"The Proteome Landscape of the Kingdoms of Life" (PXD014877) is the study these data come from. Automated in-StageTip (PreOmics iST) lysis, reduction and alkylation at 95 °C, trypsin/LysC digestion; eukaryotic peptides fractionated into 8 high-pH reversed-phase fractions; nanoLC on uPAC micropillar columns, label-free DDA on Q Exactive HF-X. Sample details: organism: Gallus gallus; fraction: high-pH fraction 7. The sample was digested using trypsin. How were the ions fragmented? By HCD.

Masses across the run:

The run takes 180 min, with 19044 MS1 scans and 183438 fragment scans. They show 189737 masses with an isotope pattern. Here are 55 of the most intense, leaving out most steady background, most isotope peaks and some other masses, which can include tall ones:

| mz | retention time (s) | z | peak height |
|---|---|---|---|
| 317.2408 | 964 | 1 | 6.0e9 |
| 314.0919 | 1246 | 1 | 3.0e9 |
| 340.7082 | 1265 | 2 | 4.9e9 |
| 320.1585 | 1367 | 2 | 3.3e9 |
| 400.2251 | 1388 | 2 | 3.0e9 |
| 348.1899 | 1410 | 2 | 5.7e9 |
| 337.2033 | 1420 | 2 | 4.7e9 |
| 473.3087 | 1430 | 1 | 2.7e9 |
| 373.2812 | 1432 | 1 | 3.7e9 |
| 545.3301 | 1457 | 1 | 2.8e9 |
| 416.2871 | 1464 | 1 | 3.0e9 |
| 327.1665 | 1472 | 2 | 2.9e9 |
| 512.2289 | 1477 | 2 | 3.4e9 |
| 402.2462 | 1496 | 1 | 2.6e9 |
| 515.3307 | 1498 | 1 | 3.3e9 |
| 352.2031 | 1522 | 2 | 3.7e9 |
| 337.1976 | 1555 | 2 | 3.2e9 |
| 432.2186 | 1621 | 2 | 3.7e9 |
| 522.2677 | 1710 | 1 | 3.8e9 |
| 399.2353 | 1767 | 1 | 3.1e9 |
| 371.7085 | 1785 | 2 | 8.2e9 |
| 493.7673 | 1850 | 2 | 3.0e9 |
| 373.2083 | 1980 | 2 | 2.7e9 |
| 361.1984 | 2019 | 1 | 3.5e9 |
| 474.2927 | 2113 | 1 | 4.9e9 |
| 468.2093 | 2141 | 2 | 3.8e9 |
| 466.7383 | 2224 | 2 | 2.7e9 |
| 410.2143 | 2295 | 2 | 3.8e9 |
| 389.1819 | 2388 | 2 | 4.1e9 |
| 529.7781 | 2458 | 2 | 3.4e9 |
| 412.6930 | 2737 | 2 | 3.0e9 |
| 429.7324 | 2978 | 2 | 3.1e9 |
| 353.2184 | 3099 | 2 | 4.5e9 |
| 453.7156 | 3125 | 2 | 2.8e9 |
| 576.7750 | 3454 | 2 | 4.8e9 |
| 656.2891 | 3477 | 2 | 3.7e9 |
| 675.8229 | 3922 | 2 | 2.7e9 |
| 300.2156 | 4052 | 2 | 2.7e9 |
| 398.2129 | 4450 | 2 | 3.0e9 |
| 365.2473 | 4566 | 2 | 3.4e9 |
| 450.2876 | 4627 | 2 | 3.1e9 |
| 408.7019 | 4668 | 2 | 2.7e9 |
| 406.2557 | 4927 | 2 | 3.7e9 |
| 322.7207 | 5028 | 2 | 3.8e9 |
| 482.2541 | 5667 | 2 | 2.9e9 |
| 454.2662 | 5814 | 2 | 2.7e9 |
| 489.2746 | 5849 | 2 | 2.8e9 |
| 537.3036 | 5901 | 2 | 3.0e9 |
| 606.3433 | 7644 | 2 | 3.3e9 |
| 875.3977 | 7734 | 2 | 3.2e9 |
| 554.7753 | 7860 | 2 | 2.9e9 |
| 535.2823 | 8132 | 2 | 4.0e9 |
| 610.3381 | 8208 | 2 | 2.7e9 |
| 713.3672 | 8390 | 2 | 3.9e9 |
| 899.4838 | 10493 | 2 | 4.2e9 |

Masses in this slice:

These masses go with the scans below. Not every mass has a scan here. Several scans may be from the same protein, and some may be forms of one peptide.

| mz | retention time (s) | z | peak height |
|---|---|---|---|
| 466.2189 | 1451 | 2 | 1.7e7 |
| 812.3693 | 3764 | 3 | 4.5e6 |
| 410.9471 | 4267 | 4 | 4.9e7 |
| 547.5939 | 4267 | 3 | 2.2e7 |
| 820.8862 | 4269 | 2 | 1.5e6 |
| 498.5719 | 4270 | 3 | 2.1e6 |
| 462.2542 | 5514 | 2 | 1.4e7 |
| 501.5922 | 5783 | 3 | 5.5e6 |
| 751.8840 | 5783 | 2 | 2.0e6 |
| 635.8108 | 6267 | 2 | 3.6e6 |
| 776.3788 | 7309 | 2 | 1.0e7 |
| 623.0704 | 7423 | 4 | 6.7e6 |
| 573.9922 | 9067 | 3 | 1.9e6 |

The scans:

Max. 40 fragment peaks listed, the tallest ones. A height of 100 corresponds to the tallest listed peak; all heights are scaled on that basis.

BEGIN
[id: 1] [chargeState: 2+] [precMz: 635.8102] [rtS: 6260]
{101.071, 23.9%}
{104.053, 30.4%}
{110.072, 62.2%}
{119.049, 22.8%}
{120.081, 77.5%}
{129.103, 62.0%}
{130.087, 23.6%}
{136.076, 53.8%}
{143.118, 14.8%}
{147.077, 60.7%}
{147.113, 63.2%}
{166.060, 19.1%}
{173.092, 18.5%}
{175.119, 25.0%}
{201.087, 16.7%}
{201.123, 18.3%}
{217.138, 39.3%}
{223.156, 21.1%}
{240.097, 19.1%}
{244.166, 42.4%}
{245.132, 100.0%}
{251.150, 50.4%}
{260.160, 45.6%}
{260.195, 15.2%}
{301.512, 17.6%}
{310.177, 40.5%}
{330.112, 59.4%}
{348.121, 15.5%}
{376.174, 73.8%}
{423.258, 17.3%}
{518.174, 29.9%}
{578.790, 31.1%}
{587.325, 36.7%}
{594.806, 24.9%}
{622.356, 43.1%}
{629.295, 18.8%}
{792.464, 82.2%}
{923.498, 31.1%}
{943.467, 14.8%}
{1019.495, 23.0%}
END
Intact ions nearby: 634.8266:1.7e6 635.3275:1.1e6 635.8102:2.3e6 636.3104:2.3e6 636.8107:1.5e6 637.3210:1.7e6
Call: EAM[+15.9949]MGLAQLYK [toss-up, 55%] / EAM[+15.9949]MGLAQIYK [toss-up, 40%]
Leucine and isoleucine cannot be told apart here.
From: Sister chromatid cohesion protein PDS5 homolog A (PDS5A, Q5F3V3) (or a close relative)
Marked peaks (best match): 101.071 is Imm-Q, 104.053 is Imm-M, 129.103 is y1-H2O, 130.087 is y1-NH3, 136.076 is Imm-Y, 147.113 is y1, 173.092 is a2, 201.087 is b2, 310.177 is y2, 330.112 is b3-H2O, 348.121 is b3, 423.258 is y3, 518.174 is b5-H2O, 622.356 is y5, 792.464 is y7, 923.498 is y8

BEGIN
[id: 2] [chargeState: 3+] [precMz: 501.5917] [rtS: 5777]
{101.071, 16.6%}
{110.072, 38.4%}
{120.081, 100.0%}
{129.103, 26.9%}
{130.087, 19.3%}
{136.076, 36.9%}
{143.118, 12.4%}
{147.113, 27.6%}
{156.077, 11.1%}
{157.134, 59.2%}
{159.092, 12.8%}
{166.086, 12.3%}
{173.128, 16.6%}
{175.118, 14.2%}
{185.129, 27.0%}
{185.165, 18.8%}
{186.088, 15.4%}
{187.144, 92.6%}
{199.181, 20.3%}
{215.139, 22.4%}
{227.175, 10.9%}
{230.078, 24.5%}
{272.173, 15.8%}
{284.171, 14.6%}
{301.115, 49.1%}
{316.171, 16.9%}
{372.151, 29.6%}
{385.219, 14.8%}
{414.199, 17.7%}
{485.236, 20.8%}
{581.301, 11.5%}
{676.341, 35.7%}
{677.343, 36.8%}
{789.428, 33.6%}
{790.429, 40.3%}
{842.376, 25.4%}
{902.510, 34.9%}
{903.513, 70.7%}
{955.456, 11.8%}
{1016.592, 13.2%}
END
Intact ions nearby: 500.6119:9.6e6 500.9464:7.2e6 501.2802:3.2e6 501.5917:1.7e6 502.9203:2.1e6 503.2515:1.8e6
Call: TLFSVINN[+0.9840]SHNQK [long shot, 25%] / TLFSVIN[+0.9840]NSHNQK [long shot, 20%] / TLFSVINNSHN[+0.9840]QK [long shot, 15%] / TLFSVINNSHNQ[+0.9840]K [long shot, 10%] / other [long shot, 30%]
Positional isomers that this scan does not fully resolve.
From: Sister chromatid cohesion protein PDS5 homolog A (PDS5A, Q5F3V3), if the peptide is right
Marked peaks (best match): 101.071 is Imm-Q, 110.072 is Imm-H, 120.081 is Imm-F, 129.103 is y1-H2O, 130.087 is y1-NH3, 147.113 is y1, 187.144 is a2, 215.139 is b2, 842.376 is y7, 955.456 is y8

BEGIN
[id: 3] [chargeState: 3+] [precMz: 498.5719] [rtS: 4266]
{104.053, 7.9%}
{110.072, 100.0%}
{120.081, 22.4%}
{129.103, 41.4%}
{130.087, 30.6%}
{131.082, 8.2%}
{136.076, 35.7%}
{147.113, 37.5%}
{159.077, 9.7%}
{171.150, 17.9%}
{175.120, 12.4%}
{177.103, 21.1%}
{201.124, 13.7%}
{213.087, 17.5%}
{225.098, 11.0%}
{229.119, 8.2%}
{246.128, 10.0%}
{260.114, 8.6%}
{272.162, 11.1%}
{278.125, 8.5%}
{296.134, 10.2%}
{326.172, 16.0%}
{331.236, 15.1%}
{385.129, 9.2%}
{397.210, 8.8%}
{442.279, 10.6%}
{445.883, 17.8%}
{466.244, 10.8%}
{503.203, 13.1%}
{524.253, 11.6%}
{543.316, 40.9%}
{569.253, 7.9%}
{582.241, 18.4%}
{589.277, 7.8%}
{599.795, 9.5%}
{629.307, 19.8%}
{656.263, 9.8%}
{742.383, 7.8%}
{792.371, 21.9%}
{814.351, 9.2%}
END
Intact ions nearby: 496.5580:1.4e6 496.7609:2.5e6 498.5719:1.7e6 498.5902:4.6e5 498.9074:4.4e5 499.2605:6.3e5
Call: ASHC[+57.0215]LMNHPDLAK [near certain, 99%]
From: Sister chromatid cohesion protein PDS5 homolog A (PDS5A, Q5F3V3) (or a close relative)
Marked peaks: 104.053 is Imm-M, 110.072 is Imm-H, 129.103 is y1-H2O, 130.087 is y1-NH3, 131.082 is a2, 147.113 is y1, 159.077 is b2, 201.124 is y2-NH3, 213.087 is internal-PD, 225.098 is internal-SH, 229.119 is internal-DL, 272.162 is y5 2+, 278.125 is b3-H2O, 296.134 is b3, 326.172 is internal-PDL, 331.236 is y3, 385.129 is internal-SHC[+57.0215], 397.210 is internal-PDLA, 445.883 is y11 3+, 543.316 is y5, 569.253 is b5, 582.241 is b10 2+, 599.795 is y10 2+

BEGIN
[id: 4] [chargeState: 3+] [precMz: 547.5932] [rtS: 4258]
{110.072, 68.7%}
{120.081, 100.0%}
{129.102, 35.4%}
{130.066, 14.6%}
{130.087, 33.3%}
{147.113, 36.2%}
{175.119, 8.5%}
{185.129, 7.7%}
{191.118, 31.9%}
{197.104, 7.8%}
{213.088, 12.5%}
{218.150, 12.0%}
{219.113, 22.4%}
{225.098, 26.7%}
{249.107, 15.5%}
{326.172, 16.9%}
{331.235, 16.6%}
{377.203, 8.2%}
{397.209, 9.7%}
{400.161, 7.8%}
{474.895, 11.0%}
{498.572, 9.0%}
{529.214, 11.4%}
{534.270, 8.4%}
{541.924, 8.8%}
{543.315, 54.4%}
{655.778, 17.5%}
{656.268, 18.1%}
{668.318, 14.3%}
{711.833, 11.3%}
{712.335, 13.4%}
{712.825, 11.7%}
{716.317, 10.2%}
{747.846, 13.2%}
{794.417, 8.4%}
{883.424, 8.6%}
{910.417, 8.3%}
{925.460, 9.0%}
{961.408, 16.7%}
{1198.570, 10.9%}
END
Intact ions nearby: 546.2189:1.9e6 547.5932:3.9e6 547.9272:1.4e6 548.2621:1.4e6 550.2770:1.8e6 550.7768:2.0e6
Against scan 3, the neutral mass is about 147.06 Da heavier. Shared peaks include that scan's y1, y3 and y5. Moved by the same mass, divided by the ion's charge: scan 3's b5 to 716.317 (b6 here), b10 2+ to 655.778 (b11 2+ here).
Call: FASHC[+57.0215]LMNHPDLAK [near certain, 99%]
From: Sister chromatid cohesion protein PDS5 homolog A (PDS5A, Q5F3V3) (or a close relative)
Marked peaks: 110.072 is Imm-H, 120.081 is Imm-F, 129.102 is y1-H2O, 130.087 is y1-NH3, 147.113 is y1, 185.129 is internal-LA, 191.118 is a2, 197.104 is internal-SH-CO, 213.088 is internal-PD, 218.150 is y2, 219.113 is b2, 225.098 is internal-SH, 326.172 is internal-PDL, 331.235 is y3, 397.209 is internal-PDLA, 474.895 is y12 3+, 498.572 is y13 3+, 541.924 is precursor-NH3 3+, 543.315 is y5, 655.778 is b11 2+, 668.318 is y11 2+, 711.833 is y12 2+, 712.335 is y12 2+ M+1, 716.317 is b6, 747.846 is b13 2+, 794.417 is y7, 925.460 is y8, 961.408 is b8, 1198.570 is y10

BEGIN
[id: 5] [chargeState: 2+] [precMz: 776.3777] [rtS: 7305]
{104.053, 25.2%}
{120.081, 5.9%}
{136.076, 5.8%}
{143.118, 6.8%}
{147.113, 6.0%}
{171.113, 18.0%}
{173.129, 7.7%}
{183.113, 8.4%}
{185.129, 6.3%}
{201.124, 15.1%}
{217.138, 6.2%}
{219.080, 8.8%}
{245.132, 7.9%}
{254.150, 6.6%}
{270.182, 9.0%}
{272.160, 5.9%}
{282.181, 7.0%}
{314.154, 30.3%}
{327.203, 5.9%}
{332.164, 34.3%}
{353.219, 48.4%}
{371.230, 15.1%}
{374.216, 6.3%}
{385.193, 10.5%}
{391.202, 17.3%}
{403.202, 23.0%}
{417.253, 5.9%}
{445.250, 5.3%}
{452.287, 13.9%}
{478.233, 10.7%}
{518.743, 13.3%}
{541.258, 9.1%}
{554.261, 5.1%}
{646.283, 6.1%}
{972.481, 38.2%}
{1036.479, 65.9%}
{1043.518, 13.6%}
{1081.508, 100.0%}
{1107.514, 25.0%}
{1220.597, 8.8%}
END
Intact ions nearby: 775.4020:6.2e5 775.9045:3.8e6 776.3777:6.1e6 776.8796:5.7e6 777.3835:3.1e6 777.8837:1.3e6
Call: ISMLAPDQFASPM[+15.9949]K [near certain, 99%]
From: Sister chromatid cohesion protein PDS5 homolog A (PDS5A, Q5F3V3)
Marked peaks: 104.053 is Imm-M, 120.081 is Imm-F, 147.113 is y1, 173.129 is a2, 183.113 is b2-H2O, 185.129 is internal-LA, 201.124 is b2, 217.138 is internal-ML-CO, 219.080 is internal-SM, 245.132 is internal-ML, 282.181 is internal-LAP, 314.154 is b3-H2O, 327.203 is y3-CH4SO, 332.164 is b3, 391.202 is y3, 403.202 is internal-SMLA, 417.253 is a4, 445.250 is b4, 478.233 is y4, 518.743 is y9 2+, 554.261 is y10 2+, 646.283 is internal-PDQFAS, 972.481 is y9-CH4SO, 1036.479 is y9, 1043.518 is y10-CH4SO, 1107.514 is y10, 1220.597 is y11

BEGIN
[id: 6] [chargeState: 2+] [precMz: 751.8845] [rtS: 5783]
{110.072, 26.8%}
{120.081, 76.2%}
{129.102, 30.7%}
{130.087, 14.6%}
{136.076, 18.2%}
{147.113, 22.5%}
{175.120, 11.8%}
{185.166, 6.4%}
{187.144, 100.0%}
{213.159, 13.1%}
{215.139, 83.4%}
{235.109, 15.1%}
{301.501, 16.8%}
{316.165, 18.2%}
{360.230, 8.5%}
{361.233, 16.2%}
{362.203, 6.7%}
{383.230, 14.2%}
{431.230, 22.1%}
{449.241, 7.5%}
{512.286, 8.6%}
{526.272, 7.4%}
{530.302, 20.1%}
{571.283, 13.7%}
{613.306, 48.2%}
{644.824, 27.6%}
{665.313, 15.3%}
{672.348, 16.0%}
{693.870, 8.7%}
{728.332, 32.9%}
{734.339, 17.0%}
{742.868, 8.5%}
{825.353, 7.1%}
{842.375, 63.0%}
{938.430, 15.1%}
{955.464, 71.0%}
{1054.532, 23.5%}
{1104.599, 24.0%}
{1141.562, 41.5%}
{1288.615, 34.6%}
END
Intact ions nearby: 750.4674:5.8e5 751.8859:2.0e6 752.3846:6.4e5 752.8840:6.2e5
Call: TLFSVINN[+0.9840]SHNQK [near certain, 98%]
From: Sister chromatid cohesion protein PDS5 homolog A (PDS5A, Q5F3V3)
Marked peaks: 110.072 is Imm-H, 120.081 is Imm-F, 129.102 is y1-H2O, 130.087 is y1-NH3, 147.113 is y1, 185.166 is internal-VI-CO, 187.144 is a2, 213.159 is internal-VI, 215.139 is b2, 235.109 is internal-FS, 362.203 is b3, 431.230 is b4-H2O, 449.241 is b4, 526.272 is y4, 530.302 is b5-H2O, 571.283 is y10 2+, 613.306 is y5, 644.824 is y11 2+, 728.332 is y6, 742.868 is precursor-H2O 2+, 825.353 is y7-NH3, 842.375 is y7, 938.430 is y8-NH3, 955.464 is y8, 1054.532 is y9, 1141.562 is y10, 1288.615 is y11

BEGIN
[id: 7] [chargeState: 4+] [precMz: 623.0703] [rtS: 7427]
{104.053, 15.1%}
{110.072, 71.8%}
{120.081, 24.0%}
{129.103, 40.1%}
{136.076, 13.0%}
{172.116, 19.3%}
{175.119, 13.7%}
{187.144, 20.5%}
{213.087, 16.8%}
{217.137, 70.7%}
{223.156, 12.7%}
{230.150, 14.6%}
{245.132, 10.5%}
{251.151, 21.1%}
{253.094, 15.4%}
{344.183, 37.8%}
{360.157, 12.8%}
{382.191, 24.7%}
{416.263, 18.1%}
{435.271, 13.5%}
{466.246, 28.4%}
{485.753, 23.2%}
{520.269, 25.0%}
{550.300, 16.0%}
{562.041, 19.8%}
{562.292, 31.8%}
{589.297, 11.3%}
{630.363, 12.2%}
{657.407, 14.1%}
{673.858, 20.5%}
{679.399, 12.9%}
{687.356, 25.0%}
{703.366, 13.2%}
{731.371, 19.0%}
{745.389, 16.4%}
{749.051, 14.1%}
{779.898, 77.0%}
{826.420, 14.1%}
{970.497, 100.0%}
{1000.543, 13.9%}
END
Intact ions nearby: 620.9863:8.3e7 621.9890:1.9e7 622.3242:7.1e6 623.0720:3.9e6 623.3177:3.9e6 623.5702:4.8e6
Call: MIHLLAHDPDFTKPQDVDQLR [near certain, 99%]
From: Sister chromatid cohesion protein PDS5 homolog A (PDS5A, Q5F3V3)
Marked peaks: 104.053 is Imm-M, 110.072 is Imm-H, 120.081 is Imm-F, 175.119 is y1, 213.087 is internal-DP, 217.137 is a2, 223.156 is internal-IH-CO, 230.150 is internal-TK, 245.132 is b2, 251.151 is internal-IH, 253.094 is internal-HD, 360.157 is internal-PDF, 382.191 is b3, 416.263 is y3, 435.271 is internal-HLLA, 466.246 is b8 2+, 485.753 is y8 2+, 520.269 is y13 3+, 562.041 is y19 4+, 562.292 is y19 4+ M+1, 589.297 is internal-PDFTK, 630.363 is y5, 673.858 is y11 2+, 679.399 is b6, 703.366 is y18 3+, 731.371 is y12 2+, 745.389 is y6, 749.051 is y19 3+, 779.898 is y13 2+, 970.497 is y8

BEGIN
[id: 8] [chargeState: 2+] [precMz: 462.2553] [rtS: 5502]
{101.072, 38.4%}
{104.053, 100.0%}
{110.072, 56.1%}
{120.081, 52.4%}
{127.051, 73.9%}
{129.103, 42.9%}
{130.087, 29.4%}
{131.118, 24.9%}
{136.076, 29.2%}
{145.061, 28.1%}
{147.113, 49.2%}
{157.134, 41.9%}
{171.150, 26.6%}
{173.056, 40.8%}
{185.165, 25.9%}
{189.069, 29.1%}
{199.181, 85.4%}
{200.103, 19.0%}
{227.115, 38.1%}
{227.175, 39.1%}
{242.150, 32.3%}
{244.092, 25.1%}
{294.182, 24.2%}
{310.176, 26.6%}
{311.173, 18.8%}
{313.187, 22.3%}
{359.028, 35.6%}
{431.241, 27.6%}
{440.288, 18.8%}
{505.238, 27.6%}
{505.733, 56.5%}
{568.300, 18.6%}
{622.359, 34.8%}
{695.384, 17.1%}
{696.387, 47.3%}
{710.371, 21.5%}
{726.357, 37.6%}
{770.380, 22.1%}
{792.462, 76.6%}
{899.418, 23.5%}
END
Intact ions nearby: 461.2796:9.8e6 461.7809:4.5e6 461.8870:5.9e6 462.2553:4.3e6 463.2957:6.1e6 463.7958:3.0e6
Call: MGLAQLYK [toss-up, 45%] / MGLAQIYK [toss-up, 45%] / MGLGASLFK [long shot, 5%]
From: Sister chromatid cohesion protein PDS5 homolog A (PDS5A, Q5F3V3) (or a close relative)
Marked peaks (best match): 101.072 is Imm-Q, 104.053 is Imm-M, 129.103 is y1-H2O, 130.087 is y1-NH3, 136.076 is Imm-Y, 147.113 is y1, 189.069 is b2, 242.150 is internal-GLA, 310.176 is y2, 313.187 is internal-LAQ, 622.359 is y5, 792.462 is y7

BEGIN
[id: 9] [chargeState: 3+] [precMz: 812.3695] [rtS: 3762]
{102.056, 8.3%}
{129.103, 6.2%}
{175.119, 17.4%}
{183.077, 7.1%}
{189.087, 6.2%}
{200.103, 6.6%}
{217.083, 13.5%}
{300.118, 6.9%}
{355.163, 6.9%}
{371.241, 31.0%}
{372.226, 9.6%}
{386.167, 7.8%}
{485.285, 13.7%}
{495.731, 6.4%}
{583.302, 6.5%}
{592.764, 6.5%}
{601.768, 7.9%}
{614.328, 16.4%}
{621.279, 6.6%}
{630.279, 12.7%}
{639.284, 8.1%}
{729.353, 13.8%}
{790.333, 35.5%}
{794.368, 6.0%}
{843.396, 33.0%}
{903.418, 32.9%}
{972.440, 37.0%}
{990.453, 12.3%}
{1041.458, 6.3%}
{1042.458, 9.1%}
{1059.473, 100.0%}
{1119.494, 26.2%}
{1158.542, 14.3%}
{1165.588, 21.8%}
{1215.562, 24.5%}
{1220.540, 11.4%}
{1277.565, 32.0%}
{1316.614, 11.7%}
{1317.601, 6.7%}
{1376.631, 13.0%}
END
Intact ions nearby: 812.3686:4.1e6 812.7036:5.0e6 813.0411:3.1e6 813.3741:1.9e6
Call: SREQSSDISETGVSENDENPVR [near certain, 99%]
From: Sister chromatid cohesion protein PDS5 homolog A (PDS5A, Q5F3V3)
Marked peaks: 102.056 is Imm-E, 175.119 is y1, 189.087 is internal-SE-CO, 217.083 is internal-SE, 371.241 is y3, 485.285 is y4, 495.731 is b9 2+, 601.768 is b11-H2O 2+, 614.328 is y5, 630.279 is b12-H2O 2+, 639.284 is b12 2+, 729.353 is y6, 790.333 is b7, 843.396 is y7, 903.418 is b8, 972.440 is y8, 990.453 is b9, 1041.458 is y9-H2O, 1059.473 is y9, 1119.494 is b10, 1158.542 is y10, 1215.562 is y11, 1220.540 is b11, 1277.565 is b12, 1316.614 is y12, 1376.631 is b13

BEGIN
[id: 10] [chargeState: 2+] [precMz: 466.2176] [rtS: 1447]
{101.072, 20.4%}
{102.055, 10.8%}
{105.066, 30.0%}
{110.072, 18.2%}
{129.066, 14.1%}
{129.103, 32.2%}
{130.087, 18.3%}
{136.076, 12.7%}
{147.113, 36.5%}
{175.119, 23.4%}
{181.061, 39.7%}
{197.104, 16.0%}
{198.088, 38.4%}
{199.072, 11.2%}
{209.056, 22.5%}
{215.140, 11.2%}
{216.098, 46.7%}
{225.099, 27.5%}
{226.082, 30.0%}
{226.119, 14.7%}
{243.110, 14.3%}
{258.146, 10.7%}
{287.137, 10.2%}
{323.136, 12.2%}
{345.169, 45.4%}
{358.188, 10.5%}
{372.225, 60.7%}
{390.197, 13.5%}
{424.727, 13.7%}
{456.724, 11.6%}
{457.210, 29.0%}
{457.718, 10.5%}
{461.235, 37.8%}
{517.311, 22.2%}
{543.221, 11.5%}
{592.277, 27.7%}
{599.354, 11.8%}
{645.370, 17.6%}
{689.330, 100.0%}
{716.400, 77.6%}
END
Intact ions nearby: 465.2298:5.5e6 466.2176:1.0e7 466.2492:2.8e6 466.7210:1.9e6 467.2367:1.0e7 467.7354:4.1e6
Call: QNPMANEK [very likely, 95%]
From: Sister chromatid cohesion protein PDS5 homolog A (PDS5A, Q5F3V3)
Marked peaks: 101.072 is a1, 102.055 is Imm-E, 129.103 is y1-H2O, 130.087 is y1-NH3, 147.113 is y1, 225.099 is b2-H2O, 226.082 is b2-NH3, 243.110 is b2, 258.146 is y2-H2O, 323.136 is b3-NH3, 345.169 is y6 2+, 390.197 is y3, 457.210 is precursor-H2O 2+, 461.235 is y4, 543.221 is internal-PMANE, 592.277 is y5, 689.330 is y6

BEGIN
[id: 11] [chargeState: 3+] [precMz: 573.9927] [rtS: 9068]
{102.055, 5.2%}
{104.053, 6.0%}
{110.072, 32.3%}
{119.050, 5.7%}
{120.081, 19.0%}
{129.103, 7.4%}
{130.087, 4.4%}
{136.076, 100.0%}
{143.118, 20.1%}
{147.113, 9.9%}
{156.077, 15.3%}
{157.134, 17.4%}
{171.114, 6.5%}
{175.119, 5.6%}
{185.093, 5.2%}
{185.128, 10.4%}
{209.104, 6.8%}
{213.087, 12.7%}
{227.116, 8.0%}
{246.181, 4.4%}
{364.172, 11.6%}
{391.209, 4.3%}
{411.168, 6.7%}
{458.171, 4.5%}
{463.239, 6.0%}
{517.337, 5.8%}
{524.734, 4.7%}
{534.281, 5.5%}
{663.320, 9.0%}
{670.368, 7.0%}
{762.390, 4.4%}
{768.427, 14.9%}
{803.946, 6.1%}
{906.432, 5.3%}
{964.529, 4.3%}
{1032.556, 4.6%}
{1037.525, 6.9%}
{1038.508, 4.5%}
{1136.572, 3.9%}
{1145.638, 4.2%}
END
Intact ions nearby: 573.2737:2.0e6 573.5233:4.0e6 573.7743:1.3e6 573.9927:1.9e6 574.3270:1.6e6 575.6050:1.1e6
Call: IAPVH[+57.0215]IDSEAISALVK [very likely, 90%]
From: Sister chromatid cohesion protein PDS5 homolog A (PDS5A, Q5F3V3)
Marked peaks: 102.055 is Imm-E, 110.072 is Imm-H, 129.103 is y1-H2O, 130.087 is y1-NH3, 147.113 is y1, 157.134 is a2, 185.128 is b2, 246.181 is y2, 391.209 is internal-PVH[+57.0215], 517.337 is y5, 670.368 is y12 2+, 768.427 is y14 2+, 803.946 is y15 2+, 1032.556 is y10, 1145.638 is y11

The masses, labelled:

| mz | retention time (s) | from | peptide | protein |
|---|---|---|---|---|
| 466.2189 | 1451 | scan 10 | QNPMANEK | PDS5A |
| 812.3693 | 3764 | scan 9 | SREQSSDISETGVSENDENPVR | PDS5A |
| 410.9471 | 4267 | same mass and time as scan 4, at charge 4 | FASHC[+57.0215]LMNHPDLAK | PDS5A (or a close relative) |
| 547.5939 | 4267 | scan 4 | FASHC[+57.0215]LMNHPDLAK | PDS5A (or a close relative) |
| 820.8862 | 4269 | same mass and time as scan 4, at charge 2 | FASHC[+57.0215]LMNHPDLAK | PDS5A (or a close relative) |
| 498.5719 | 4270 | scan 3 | ASHC[+57.0215]LMNHPDLAK | PDS5A (or a close relative) |
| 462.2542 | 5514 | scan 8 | MGLAQLYK (I or L uncertain) | PDS5A (or a close relative) |
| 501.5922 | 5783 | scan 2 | TLFSVINN[+0.9840]SHNQK (only a guess) | PDS5A, if the peptide is right |
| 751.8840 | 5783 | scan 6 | TLFSVINN[+0.9840]SHNQK | PDS5A |
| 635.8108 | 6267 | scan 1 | EAM[+15.9949]MGLAQLYK (I or L uncertain) | PDS5A (or a close relative) |
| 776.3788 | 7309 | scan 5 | ISMLAPDQFASPM[+15.9949]K | PDS5A |
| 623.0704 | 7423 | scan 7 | MIHLLAHDPDFTKPQDVDQLR | PDS5A |
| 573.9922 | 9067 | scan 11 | IAPVH[+57.0215]IDSEAISALVK | PDS5A |

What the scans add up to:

- Scans 1, 3, 4, 5, 6, 7, 8, 9, 10 and 11: 10 peptides of Sister chromatid cohesion protein PDS5 homolog A (PDS5A, Q5F3V3). These scans cover residues 164-176, 340-353, 411-421, 612-627, 777-790, 979-986, 999-1019 and 1176-1197 of its 1330 residues. 4 of the peptides could also come from a close relative. Scan 2 may belong here too.